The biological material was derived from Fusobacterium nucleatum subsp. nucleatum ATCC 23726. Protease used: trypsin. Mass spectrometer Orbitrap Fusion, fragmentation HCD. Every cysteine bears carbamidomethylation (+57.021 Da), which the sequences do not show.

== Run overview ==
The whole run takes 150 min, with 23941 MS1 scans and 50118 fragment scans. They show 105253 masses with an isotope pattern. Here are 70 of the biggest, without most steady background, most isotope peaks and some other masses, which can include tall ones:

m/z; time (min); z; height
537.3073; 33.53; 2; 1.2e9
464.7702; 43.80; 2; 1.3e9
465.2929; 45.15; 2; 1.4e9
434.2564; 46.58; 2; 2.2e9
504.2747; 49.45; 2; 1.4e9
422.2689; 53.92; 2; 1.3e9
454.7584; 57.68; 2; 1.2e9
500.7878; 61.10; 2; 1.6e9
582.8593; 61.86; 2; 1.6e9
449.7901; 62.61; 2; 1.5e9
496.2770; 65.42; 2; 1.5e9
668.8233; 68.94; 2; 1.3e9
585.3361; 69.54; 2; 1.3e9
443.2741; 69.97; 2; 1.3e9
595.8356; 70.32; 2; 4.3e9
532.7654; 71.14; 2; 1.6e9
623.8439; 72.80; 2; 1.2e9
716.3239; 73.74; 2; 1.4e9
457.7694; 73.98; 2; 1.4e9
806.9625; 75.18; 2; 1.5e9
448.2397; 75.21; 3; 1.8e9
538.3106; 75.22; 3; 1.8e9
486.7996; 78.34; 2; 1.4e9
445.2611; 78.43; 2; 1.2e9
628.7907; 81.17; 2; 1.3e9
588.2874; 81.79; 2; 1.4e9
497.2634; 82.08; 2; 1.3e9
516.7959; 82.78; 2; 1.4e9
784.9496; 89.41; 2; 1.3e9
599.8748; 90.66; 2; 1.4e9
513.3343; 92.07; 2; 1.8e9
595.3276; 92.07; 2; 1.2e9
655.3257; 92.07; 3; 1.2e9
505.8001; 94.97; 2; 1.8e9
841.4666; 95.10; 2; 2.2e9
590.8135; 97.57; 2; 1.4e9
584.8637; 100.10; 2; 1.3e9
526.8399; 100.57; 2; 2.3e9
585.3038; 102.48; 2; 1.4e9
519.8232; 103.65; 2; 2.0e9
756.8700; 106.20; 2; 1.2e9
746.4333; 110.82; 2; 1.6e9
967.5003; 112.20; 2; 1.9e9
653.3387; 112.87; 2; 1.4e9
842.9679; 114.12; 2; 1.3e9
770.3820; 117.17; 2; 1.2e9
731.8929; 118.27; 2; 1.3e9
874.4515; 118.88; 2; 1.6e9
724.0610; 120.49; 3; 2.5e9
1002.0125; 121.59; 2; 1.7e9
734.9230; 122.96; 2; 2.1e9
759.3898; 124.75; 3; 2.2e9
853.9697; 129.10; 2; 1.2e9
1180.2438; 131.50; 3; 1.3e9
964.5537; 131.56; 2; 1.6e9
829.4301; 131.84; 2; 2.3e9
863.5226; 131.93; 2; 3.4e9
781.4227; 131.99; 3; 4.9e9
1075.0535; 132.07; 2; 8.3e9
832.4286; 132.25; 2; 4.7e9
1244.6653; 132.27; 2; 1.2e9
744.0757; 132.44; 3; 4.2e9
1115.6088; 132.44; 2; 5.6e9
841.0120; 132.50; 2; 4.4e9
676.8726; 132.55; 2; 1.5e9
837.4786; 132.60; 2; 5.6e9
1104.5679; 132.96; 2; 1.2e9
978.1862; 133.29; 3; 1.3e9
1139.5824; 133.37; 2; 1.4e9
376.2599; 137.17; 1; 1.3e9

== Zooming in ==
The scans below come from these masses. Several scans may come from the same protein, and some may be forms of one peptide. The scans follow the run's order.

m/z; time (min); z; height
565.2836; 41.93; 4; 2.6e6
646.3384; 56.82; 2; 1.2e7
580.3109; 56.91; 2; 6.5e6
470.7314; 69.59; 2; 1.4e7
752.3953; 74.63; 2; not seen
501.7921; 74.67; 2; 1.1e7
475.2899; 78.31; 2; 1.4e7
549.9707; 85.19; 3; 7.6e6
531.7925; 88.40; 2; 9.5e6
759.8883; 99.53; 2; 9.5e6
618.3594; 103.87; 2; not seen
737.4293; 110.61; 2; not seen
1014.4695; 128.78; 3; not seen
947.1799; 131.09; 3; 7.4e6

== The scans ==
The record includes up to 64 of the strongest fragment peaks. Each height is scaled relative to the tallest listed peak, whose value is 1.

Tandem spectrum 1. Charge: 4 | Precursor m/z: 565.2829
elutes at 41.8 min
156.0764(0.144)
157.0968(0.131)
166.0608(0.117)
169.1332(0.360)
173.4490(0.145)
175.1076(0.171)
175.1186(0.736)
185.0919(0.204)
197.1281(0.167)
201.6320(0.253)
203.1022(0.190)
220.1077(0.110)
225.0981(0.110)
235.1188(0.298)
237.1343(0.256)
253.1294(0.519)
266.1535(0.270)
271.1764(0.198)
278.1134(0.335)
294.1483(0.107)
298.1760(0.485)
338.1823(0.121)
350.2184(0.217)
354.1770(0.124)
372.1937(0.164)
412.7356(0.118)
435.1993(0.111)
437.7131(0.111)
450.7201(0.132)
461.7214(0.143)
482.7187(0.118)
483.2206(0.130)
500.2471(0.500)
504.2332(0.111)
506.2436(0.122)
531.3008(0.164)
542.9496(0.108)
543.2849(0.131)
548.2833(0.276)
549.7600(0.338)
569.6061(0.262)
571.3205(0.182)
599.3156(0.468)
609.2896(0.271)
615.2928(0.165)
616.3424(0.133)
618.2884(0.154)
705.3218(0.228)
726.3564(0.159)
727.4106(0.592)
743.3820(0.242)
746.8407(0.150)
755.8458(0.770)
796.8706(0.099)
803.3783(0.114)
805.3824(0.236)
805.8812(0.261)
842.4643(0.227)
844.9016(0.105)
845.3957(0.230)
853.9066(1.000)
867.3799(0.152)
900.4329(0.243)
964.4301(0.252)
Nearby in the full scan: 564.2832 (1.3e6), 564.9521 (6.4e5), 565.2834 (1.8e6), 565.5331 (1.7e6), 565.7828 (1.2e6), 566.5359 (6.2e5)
Peak labels:
ion	m/z
y1	175.1186
y3++	201.6320
y4	531.3008
y4++	266.1535
y6	743.3820
y6++	372.1937
y7++	437.7131
y8++	506.2436
y9++	549.7600
y10++	618.2884
y12++	705.3218
y13++	755.8458
y13+++	504.2332
y14++	805.3824
y15++	853.9066
y15+++	569.6061
y16+++	615.2928
b2	203.1022
y6-NH3	726.3564
y10-H2O++	609.2896
y13-H2O++	746.8407
y14-NH3++	796.8706
y15-H2O++	844.9016
y15-NH3++	845.3957
b2-H2O	185.0919
b3-H2O	298.1760
a2	175.1076
PV-CO internal	169.1332
PV internal	197.1281
SH internal	225.0981
HP internal	235.1188
VH internal	237.1343
LVH internal	350.2184
y14++ isotope	805.8812
Top hit: TTLVHPVTSSHSHMPDEARR - 99%
From: Cys/Met metabolism PLP-dependent enzyme (HMPREF0397_2021, D5RFN6)
Another precursor seems to contribute: VRDEVKPTDDELM(+15.99)K (3+), giving y2 294.1483, b4 500.2471, b5 599.3156, b6 727.4106, y7 867.3799, y8 964.4301

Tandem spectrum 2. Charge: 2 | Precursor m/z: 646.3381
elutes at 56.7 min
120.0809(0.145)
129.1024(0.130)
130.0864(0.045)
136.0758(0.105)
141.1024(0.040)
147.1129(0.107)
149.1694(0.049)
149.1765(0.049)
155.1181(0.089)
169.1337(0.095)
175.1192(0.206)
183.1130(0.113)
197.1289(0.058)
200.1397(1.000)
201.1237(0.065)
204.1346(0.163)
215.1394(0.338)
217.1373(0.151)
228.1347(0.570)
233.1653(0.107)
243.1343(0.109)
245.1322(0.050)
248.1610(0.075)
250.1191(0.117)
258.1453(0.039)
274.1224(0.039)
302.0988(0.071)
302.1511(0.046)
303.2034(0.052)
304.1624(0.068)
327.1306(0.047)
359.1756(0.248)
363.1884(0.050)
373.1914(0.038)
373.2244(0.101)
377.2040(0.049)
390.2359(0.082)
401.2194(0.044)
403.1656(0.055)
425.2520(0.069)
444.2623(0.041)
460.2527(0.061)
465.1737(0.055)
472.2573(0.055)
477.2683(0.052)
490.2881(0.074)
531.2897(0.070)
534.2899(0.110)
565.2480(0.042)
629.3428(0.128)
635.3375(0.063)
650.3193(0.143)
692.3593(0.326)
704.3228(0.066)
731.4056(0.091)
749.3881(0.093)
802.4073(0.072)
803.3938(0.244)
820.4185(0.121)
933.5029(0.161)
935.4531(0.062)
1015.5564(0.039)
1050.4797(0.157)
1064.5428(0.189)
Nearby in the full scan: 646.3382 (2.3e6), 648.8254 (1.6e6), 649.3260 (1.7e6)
Peak labels:
ion	m/z
y1	147.1129
y2	204.1346
y3	303.2034
y4	390.2359
y5	477.2683
y6	534.2899
y7	635.3375
y8	692.3593
y9	820.4185
y10	933.5029
y11	1064.5428
b2	228.1347
b3	359.1756
b4	472.2573
y1-H2O	129.1024
y1-NH3	130.0864
y9-H2O	802.4073
y9-NH3	803.3938
a2	200.1397
a4	444.2623
IM-CO internal	217.1373
IM internal	245.1322
MIQ internal	373.1914
Top hit: NIMIQGTGSSVGK - 99%
From: Cobyric acid synthase (cobQ, D5RAB2)
Another precursor seems to contribute: LEDGEVCLETK (2+), giving b2 243.1343, y2 248.1610, y3 377.2040, y4 490.2881, y5 650.3193, y6 749.3881, y8 935.4531, y9 1050.4797

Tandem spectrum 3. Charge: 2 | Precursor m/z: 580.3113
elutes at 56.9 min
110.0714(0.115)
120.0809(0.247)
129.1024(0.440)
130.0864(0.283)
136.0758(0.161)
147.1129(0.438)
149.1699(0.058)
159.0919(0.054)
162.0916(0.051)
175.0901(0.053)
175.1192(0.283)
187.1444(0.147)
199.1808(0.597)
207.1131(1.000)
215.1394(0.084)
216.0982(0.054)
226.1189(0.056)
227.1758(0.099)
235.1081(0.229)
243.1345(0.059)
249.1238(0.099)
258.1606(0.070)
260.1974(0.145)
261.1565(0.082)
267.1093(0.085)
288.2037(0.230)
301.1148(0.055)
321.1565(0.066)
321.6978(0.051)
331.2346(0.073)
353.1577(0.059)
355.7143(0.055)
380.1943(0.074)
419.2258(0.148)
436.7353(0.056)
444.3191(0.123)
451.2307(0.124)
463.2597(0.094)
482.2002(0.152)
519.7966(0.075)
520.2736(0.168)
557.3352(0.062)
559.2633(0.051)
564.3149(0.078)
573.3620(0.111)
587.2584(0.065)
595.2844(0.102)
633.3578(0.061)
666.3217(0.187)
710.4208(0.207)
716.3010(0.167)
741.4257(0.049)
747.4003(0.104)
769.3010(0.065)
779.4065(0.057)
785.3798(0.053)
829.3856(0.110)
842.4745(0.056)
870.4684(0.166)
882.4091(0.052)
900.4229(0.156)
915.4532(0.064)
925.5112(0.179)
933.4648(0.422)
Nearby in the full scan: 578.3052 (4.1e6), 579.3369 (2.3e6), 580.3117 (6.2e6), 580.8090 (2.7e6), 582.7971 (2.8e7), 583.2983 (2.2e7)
Peak labels:
ion	m/z
y1	147.1129
y2	260.1974
y3	331.2346
y4	444.3191
y5	573.3620
y6	710.4208
y6++	355.7143
y8	925.5112
y8++	463.2597
b2	235.1081
b5	587.2584
b6	716.3010
b7	829.3856
b8	900.4229
y1-H2O	129.1024
y1-NH3	130.0864
b8-H2O	882.4091
a2	207.1131
a5	559.2633
EL-CO internal	215.1394
SQ internal	216.0982
EL internal	243.1345
HE internal	267.1093
SQH internal	353.1577
HEL internal	380.1943
HELA internal	451.2307
SQHE internal	482.2002
immonium H	110.0714
immonium F	120.0809
Top hit: SFSQHELALK - 99%
From: Cys/Met metabolism PLP-dependent enzyme (HMPREF0397_2021, D5RFN6)
Another precursor seems to contribute: LIGENLTGTNK (2+), giving b2 227.1758, y2 261.1565, y4 419.2258, y5 520.2736, y6 633.3578, y7 747.4003, y9 933.4648

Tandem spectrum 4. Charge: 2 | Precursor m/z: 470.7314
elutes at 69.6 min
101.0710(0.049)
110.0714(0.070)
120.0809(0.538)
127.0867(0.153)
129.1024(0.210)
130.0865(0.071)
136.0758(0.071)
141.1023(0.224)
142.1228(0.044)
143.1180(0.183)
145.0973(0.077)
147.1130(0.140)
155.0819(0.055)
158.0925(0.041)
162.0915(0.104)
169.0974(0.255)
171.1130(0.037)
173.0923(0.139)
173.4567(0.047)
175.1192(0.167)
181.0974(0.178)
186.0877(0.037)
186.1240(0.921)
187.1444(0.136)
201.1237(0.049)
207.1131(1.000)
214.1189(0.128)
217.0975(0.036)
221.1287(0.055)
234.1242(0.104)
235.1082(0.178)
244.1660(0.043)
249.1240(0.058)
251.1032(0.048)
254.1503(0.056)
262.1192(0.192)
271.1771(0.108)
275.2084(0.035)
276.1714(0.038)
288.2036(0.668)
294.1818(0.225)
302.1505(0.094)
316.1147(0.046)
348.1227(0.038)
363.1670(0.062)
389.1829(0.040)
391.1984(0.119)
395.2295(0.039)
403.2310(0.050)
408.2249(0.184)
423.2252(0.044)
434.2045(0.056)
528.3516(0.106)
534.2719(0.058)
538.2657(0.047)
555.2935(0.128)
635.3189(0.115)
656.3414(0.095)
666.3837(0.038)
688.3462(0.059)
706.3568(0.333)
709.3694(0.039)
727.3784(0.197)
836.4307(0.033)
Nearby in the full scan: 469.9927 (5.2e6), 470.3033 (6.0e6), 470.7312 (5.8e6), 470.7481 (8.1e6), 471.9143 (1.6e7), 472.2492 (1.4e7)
Peak labels:
ion	m/z
y1	175.1192
y2	288.2036
y3	403.2310
y4	534.2719
y5	635.3189
y6	706.3568
b2	235.1082
y1-NH3	158.0925
y2-NH3	271.1771
y6-H2O	688.3462
b2-H2O	217.0975
b4-H2O	389.1829
a2	207.1131
TMD internal	348.1227
immonium F	120.0809
Top hit: SFATMDLR - 99%
From: Cys/Met metabolism PLP-dependent enzyme (HMPREF0397_2021, D5RFN6)
Another precursor seems to contribute: NVATFNFK (2+), giving y1 147.1130, b2 214.1189, y2 294.1818, y3 408.2249, y4 555.2935, y5 656.3414, y6 727.3784

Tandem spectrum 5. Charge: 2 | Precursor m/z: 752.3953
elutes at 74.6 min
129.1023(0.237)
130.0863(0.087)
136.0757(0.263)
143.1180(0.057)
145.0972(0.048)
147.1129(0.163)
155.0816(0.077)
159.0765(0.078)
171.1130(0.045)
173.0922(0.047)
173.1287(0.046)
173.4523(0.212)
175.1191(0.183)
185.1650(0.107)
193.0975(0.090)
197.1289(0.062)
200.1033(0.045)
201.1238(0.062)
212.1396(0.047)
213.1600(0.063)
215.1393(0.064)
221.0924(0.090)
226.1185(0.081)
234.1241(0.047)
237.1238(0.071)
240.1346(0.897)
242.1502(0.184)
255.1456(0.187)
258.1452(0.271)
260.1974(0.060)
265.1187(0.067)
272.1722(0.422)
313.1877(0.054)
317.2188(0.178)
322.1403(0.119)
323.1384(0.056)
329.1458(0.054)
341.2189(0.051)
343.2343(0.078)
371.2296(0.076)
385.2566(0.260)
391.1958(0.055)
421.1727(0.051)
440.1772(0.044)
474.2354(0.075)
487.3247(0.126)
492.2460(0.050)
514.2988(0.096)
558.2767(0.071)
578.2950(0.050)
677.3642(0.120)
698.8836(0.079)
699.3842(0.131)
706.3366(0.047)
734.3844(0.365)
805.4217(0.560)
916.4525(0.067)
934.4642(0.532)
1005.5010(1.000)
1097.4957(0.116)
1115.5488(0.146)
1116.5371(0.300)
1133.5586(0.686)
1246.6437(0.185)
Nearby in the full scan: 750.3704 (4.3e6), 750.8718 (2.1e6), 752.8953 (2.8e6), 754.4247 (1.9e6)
Peak labels:
ion	m/z
y1	175.1191
y2	272.1722
y3	385.2566
y4	514.2988
y5	677.3642
y6	734.3844
y7	805.4217
y8	934.4642
y9	1005.5010
y10	1133.5586
y11	1246.6437
b2	159.0765
b3	258.1452
b4	371.2296
y2-NH3	255.1456
y8-H2O	916.4525
y10-H2O	1115.5488
y10-NH3	1116.5371
y10-H2O++	558.2767
b3-H2O	240.1346
a4	343.2343
TV-CO internal	173.1287
VI-CO internal	185.1650
GY-CO internal	193.0975
QA internal	200.1033
TV internal	201.1238
VI internal	213.1600
GY internal	221.0924
IQ internal	242.1502
IQA internal	313.1877
QAE internal	329.1458
VIQ internal	341.2189
EAGY internal	421.1727
immonium Y	136.0757
Top hit: GTVIQAEAGYEIPR - 99%
From: Cobyric acid synthase (cobQ, D5RAB2)

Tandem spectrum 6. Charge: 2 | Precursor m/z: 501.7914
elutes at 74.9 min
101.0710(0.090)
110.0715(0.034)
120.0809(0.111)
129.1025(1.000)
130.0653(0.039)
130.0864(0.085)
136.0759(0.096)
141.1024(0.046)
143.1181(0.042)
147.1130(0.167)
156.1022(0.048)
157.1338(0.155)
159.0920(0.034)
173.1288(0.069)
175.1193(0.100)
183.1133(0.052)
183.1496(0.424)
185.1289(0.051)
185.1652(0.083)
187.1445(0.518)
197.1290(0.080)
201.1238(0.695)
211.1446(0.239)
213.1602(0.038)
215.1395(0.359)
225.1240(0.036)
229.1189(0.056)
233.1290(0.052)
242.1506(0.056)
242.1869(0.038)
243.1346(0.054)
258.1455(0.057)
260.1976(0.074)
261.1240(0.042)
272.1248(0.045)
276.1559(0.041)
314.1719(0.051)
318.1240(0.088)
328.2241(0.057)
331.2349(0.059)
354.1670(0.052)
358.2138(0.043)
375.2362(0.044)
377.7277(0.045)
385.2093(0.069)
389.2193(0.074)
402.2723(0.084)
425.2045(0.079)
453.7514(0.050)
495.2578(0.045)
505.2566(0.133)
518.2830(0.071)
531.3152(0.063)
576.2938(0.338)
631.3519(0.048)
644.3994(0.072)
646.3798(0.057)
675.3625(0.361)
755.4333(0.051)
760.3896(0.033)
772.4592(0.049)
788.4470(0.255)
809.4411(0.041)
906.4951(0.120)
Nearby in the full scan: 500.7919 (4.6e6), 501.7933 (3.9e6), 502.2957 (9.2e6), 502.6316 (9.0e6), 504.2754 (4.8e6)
Peak labels:
ion	m/z
y1	175.1193
y4	505.2566
y5	576.2938
y6	675.3625
y7	788.4470
b2	215.1395
b3	328.2241
y2-NH3	318.1240
b2-H2O	197.1290
a2	187.1445
AGL internal	242.1506
Top hit: TLIVAGLCR - 99%
From: Cobyric acid synthase (cobQ, D5RAB2)
Another precursor seems to contribute: DIQLEAAIK (2+), giving y1 147.1130, b2 229.1189, y2 260.1976, y3 331.2349, y4 402.2723, y5 531.3152, y6 644.3994, y7 772.4592

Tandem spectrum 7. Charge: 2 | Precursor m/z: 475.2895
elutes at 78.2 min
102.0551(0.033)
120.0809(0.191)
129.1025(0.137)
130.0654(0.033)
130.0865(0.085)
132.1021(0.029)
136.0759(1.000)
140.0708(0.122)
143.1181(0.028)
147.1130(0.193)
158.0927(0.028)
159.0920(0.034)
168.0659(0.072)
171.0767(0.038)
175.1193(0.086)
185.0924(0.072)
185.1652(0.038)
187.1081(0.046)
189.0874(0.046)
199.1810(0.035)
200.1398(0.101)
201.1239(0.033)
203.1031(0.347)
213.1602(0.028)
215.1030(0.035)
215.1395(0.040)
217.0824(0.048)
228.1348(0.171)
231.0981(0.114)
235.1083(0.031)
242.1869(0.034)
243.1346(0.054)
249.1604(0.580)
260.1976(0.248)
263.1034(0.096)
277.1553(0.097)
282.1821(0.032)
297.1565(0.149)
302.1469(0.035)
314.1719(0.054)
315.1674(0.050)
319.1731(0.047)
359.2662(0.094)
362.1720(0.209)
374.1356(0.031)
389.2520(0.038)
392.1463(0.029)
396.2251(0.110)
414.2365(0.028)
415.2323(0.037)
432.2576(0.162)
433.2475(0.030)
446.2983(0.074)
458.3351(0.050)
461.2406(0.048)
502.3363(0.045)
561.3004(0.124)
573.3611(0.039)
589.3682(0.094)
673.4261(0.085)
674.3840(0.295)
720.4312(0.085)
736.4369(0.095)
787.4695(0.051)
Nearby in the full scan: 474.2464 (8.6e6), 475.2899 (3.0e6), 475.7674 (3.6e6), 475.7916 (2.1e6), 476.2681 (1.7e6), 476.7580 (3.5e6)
Peak labels:
ion	m/z
y1	147.1130
y2	260.1976
y3	359.2662
y4	446.2983
y6	673.4261
b2	277.1553
y1-H2O	129.1025
y1-NH3	130.0865
y2-H2O	242.1869
y4-NH3++	215.1395
a2	249.1604
NIS-H2O internal	297.1565
NIS internal	315.1674
NISV internal	414.2365
immonium Y	136.0759
Top hit: YINISVIK - 99%
From: Cobyric acid synthase (cobQ, D5RAB2)

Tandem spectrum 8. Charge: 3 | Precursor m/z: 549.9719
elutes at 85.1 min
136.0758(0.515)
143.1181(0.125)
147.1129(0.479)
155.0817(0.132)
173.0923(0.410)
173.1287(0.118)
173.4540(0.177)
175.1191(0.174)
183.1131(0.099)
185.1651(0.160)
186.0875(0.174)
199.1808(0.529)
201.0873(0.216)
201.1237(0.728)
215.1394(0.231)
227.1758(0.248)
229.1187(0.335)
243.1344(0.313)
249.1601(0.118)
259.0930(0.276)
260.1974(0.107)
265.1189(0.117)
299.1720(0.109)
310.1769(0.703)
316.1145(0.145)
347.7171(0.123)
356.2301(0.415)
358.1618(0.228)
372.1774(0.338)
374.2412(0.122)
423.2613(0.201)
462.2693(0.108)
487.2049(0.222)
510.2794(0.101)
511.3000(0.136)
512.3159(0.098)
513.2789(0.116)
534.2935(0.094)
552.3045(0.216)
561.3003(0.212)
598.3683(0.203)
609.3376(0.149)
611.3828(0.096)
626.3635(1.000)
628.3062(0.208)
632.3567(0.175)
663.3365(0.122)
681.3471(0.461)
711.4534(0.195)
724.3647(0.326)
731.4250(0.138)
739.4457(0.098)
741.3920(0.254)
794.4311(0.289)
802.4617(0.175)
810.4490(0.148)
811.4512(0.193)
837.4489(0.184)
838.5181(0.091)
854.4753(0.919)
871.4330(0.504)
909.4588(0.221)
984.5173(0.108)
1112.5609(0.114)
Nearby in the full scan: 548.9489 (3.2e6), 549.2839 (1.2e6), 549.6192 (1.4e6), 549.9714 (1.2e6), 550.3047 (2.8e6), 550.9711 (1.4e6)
Peak labels:
ion	m/z
y1	147.1129
y2	310.1769
y3	423.2613
y4	552.3045
y5	681.3471
y6	794.4311
y7	909.4588
b2	227.1758
b4	512.3159
b5	626.3635
b6	739.4457
b7	854.4753
y4-H2O	534.2935
y5-H2O	663.3365
b5-NH3	609.3376
b7-NH3	837.4489
a2	199.1808
a5	598.3683
a6	711.4534
LD-CO internal	201.1237
IE-CO internal	215.1394
LD internal	229.1187
IE internal	243.1344
EE internal	259.0930
DIE internal	358.1618
IEE internal	372.1774
DIEE internal	487.2049
LREN internal	513.2789
immonium Y	136.0758
Top hit: LLRENLDIEEIYK - 99%
From: Cobyric acid synthase (cobQ, D5RAB2)

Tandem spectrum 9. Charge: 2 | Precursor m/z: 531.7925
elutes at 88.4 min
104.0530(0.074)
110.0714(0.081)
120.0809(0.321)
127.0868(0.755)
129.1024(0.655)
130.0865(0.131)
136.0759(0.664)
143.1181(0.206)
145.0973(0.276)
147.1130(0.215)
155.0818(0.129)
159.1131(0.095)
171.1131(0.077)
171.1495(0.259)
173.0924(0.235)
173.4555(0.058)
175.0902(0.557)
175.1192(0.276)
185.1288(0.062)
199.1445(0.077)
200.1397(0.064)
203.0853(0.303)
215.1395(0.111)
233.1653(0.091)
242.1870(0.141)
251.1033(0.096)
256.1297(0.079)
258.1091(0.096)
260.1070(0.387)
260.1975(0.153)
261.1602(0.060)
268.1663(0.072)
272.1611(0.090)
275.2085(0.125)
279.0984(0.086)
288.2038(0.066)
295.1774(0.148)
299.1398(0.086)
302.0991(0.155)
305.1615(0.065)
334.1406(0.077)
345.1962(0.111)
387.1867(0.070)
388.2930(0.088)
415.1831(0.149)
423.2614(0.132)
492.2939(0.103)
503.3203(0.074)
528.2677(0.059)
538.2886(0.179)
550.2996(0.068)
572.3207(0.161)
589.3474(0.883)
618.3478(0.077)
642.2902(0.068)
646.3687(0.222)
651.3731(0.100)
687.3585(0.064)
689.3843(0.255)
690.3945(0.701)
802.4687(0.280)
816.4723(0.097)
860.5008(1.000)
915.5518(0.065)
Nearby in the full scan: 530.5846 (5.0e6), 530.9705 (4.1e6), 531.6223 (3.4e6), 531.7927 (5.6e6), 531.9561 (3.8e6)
Peak labels:
ion	m/z
y1	175.1192
y4	492.2939
y5	589.3474
y5++	295.1774
y6	690.3945
y8	860.5008
b2	203.0853
b3	260.1070
y2-NH3	305.1615
y5-NH3	572.3207
a2	175.0902
TPG internal	256.1297
PGL internal	268.1663
GIT internal	272.1611
immonium M	104.0530
immonium F	120.0809
Top hit: AMGITPGLFR - 99%
From: Cys/Met metabolism PLP-dependent enzyme (HMPREF0397_2021, D5RFN6)

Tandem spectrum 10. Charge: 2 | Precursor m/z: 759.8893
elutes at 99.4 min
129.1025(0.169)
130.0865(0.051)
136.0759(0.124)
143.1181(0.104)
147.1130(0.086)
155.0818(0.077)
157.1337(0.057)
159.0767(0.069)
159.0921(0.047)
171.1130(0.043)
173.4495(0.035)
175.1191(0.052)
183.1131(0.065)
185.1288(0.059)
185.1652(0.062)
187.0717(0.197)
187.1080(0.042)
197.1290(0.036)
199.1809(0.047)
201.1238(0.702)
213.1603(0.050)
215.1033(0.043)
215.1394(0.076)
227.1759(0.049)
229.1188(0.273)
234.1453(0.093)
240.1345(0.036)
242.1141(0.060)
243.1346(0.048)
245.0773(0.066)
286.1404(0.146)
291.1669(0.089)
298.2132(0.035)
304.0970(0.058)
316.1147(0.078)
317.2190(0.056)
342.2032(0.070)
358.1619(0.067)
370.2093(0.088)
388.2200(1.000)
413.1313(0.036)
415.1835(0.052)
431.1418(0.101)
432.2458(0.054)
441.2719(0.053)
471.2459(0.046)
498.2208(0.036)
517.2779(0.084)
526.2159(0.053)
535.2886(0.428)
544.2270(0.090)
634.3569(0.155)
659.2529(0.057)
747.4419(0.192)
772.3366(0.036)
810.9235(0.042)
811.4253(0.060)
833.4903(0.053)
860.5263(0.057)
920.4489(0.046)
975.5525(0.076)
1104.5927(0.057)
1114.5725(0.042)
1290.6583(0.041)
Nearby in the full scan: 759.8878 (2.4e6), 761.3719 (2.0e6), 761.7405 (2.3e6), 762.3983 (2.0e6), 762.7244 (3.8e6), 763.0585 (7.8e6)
Peak labels:
ion	m/z
y1	147.1130
y2	234.1453
y3	291.1669
y4	388.2200
y5	535.2886
y6	634.3569
y7	747.4419
y8	860.5263
y9	975.5525
y10	1104.5927
y12	1290.6583
b2	229.1188
b3	286.1404
b4	415.1835
b5	544.2270
b6	659.2529
b7	772.3366
y1-H2O	129.1025
y1-NH3	130.0865
y4-H2O	370.2093
y5-H2O	517.2779
b5-H2O	526.2159
a2	201.1238
LG-CO internal	143.1181
PG internal	155.0818
GE-CO internal	159.0767
LG internal	171.1130
IV-CO internal	185.1652
GE internal	187.0717
II-CO internal	199.1809
IV internal	213.1603
II internal	227.1759
PGS internal	242.1141
ED internal	245.0773
GEE internal	316.1147
DII internal	342.2032
EDI internal	358.1619
GEED internal	431.1418
DIIV internal	441.2719
EDII internal	471.2459
Top hit: DLGEEDIIVFPGSK - 99%
From: Cobyric acid synthase (cobQ, D5RAB2)

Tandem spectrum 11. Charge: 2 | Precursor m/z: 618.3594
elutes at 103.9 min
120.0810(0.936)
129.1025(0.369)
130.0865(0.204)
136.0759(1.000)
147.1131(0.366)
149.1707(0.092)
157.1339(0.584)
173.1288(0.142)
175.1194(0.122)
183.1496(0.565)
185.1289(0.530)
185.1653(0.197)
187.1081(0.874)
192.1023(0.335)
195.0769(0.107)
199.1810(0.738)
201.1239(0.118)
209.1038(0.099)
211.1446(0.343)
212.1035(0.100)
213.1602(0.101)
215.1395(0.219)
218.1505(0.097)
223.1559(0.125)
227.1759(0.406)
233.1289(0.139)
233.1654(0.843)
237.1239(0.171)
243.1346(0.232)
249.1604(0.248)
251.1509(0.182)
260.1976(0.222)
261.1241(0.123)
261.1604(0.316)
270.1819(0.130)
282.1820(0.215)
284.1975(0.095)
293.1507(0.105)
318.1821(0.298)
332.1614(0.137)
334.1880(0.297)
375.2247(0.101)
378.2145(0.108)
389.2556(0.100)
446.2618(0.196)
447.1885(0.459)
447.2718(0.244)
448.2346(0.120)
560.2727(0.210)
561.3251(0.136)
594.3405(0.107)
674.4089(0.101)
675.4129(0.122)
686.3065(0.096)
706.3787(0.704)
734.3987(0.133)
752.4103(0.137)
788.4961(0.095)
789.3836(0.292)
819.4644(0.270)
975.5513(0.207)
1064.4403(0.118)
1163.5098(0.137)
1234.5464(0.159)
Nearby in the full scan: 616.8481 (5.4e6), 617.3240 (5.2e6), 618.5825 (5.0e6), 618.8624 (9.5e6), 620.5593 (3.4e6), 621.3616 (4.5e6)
Peak labels:
ion	m/z
y1	147.1131
y2	260.1976
y3	375.2247
y4	446.2618
y6	706.3787
y7	819.4644
y9	975.5513
b2	261.1604
b3	318.1821
y1-H2O	129.1025
y1-NH3	130.0865
a2	233.1654
LGV internal	270.1819
PYA internal	332.1614
PYAD internal	447.1885
PYADL internal	560.2727
immonium F	120.0810
immonium Y	136.0759
Top hit: FLGVLPYADLK - 90%
From: Cobyric acid synthase (cobQ, D5RAB2)

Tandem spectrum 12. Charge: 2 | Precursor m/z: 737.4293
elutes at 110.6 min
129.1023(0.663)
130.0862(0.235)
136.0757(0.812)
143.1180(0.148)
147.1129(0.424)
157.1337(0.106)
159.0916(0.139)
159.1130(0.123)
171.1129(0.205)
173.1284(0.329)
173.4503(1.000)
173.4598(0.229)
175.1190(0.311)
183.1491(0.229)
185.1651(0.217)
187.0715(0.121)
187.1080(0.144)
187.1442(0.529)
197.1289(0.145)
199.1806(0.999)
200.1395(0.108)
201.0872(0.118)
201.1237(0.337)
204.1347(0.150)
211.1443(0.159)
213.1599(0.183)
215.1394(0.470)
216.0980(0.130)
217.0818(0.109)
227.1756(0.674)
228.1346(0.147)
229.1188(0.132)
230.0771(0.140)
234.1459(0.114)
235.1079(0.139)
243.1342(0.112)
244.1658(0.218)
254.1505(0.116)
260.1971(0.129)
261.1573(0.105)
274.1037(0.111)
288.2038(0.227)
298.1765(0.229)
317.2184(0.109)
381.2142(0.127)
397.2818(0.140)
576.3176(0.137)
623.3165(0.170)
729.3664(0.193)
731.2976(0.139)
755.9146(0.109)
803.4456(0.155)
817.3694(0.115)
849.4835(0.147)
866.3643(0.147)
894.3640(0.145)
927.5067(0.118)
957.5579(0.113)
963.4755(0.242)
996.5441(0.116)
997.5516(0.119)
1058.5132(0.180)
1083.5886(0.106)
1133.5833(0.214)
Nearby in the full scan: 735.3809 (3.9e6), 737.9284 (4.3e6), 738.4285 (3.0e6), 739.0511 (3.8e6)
Peak labels:
ion	m/z
y1	147.1129
y2	204.1347
y3	317.2184
y5	576.3176
y8	803.4456
y9	963.4755
y11	1133.5833
b2	227.1756
b4	397.2818
y1-H2O	129.1023
y1-NH3	130.0862
y2-NH3	187.1080
a2	199.1806
GGL internal	228.1346
Top hit: IIIGICGGLQMLGK picked at isotope +1 - 90%
From: Cobyric acid synthase (cobQ, D5RAB2)

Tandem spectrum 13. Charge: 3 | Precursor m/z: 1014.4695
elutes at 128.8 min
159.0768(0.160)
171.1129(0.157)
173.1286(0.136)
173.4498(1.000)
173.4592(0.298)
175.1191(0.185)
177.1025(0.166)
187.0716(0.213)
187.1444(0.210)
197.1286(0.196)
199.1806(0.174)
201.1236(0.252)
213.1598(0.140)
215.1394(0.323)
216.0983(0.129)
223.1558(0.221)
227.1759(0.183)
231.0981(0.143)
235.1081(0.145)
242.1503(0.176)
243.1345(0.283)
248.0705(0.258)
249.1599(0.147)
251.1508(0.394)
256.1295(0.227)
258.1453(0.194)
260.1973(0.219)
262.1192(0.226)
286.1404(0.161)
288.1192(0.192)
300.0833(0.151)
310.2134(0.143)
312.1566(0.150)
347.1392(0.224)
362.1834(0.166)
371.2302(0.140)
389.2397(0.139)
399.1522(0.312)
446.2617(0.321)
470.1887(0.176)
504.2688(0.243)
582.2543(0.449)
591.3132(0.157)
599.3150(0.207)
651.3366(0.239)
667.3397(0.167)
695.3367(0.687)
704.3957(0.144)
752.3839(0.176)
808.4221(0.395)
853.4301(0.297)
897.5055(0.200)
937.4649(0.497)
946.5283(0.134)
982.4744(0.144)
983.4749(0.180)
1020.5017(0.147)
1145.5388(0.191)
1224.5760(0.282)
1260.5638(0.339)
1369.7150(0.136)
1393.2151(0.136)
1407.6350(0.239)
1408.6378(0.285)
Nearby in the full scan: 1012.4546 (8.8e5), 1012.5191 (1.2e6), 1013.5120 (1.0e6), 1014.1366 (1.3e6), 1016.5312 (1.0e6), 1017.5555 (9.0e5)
Peak labels:
ion	m/z
y2	260.1973
y3	389.2397
y4	504.2688
y5	651.3366
y6	752.3839
y7	853.4301
y8	982.4744
y9	1145.5388
y10	1260.5638
y11	1407.6350
b2	251.1508
b5	582.2543
b6	695.3367
b7	808.4221
b8	937.4649
b11	1224.5760
y3-H2O	371.2302
b3-H2O	362.1834
b9-H2O	1020.5017
a2	223.1558
a6	667.3397
TEG internal	288.1192
y8 isotope	983.4749
y11 isotope	1408.6378
Top hit: HLESDILETEGFNFFDYETTFDEIK picked at isotope +2 - 95%
From: Cobyric acid synthase (cobQ, D5RAB2)

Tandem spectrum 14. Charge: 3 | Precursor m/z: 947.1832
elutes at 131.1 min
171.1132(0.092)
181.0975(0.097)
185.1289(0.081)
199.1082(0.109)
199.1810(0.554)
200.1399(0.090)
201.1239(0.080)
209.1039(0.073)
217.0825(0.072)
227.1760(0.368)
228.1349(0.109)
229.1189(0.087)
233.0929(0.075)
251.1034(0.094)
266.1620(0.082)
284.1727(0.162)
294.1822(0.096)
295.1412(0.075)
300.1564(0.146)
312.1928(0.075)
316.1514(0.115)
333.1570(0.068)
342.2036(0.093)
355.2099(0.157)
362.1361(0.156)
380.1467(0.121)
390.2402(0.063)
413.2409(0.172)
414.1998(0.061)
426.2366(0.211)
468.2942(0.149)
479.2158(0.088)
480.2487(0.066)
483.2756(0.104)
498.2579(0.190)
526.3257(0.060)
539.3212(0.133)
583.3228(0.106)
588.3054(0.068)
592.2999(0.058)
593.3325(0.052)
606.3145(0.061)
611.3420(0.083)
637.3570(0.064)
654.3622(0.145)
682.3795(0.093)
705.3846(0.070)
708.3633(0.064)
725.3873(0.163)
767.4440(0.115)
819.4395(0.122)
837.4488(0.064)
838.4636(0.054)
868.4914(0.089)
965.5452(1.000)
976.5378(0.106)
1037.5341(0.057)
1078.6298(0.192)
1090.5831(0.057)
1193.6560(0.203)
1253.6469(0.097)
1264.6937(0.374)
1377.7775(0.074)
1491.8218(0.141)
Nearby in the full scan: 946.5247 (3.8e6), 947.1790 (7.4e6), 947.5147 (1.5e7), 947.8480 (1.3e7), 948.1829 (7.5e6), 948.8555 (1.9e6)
Peak labels:
ion	m/z
y2	284.1727
y3	355.2099
y4	468.2942
y5	583.3228
y6	654.3622
y7	767.4440
y8	868.4914
y9	965.5452
y9++	483.2756
y10	1078.6298
y11	1193.6560
y12	1264.6937
y13	1377.7775
y14	1491.8218
b2	227.1760
b3	390.2402
b5	606.3145
b6	705.3846
b9	1037.5341
y2-H2O	266.1620
y8-NH3++	426.2366
b5-H2O	588.3054
a2	199.1810
PT-CO internal	171.1132
PT-H2O internal	181.0975
PT internal	199.1082
LN-CO internal	200.1399
EV-CO internal	201.1239
AH internal	209.1039
SE internal	217.0825
LN internal	228.1349
EV internal	229.1189
YS-H2O internal	233.0929
YS internal	251.1034
PTL-H2O internal	294.1822
IAD internal	300.1564
PTL internal	312.1928
SEV internal	316.1514
FAN internal	333.1570
YSE-H2O internal	362.1361
YSE internal	380.1467
NIAD internal	414.1998
YSEV internal	479.2158
PTLAD internal	498.2579
PTLNI internal	539.3212
PTLADI internal	611.3420
Top hit: LIYSEVFANPTLNIADIPTLADIAHK - 99%
From: Cys/Met metabolism PLP-dependent enzyme (HMPREF0397_2021, D5RFN6)
Another precursor seems to contribute: IAIDLIYNPLETEFLK (2+), giving b2 185.1289, b4 413.2409, b5 526.3257, y5 637.3570, y8 976.5378, y9 1090.5831, y10 1253.6469

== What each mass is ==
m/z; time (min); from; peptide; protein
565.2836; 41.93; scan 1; TTLVHPVTSSHSHMPDEARR; Cys/Met metabolism PLP-dependent enzyme (D5RFN6)
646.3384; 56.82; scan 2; NIMIQGTGSSVGK; cobQ
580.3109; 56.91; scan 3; SFSQHELALK; Cys/Met metabolism PLP-dependent enzyme (D5RFN6)
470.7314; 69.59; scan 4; SFATMDLR; Cys/Met metabolism PLP-dependent enzyme (D5RFN6)
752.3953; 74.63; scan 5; GTVIQAEAGYEIPR; cobQ
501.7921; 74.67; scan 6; TLIVAGLCR; cobQ
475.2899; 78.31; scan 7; YINISVIK; cobQ
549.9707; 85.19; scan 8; LLRENLDIEEIYK; cobQ
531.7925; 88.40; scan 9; AMGITPGLFR; Cys/Met metabolism PLP-dependent enzyme (D5RFN6)
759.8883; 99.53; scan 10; DLGEEDIIVFPGSK; cobQ
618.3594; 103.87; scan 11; FLGVLPYADLK; cobQ
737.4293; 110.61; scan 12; IIIGICGGLQMLGK picked at isotope +1; cobQ
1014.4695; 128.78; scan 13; HLESDILETEGFNFFDYETTFDEIK picked at isotope +2; cobQ
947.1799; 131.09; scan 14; LIYSEVFANPTLNIADIPTLADIAHK; Cys/Met metabolism PLP-dependent enzyme (D5RFN6)

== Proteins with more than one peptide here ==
- Scans 1, 3, 4, 9 and 14: 5 peptides of Cys/Met metabolism PLP-dependent enzyme (HMPREF0397_2021, D5RFN6). These scans cover residues 149-174, 252-259, 290-299 and 343-372 of its 396 residues.
- Scans 2, 5, 6, 7, 8, 10, 11, 12 and 13: 9 peptides of Cobyric acid synthase (cobQ, D5RAB2). These scans cover residues 6-27, 60-73, 228-238, 259-266, 295-308, 335-348, 355-379 and 476-488 of its 491 residues.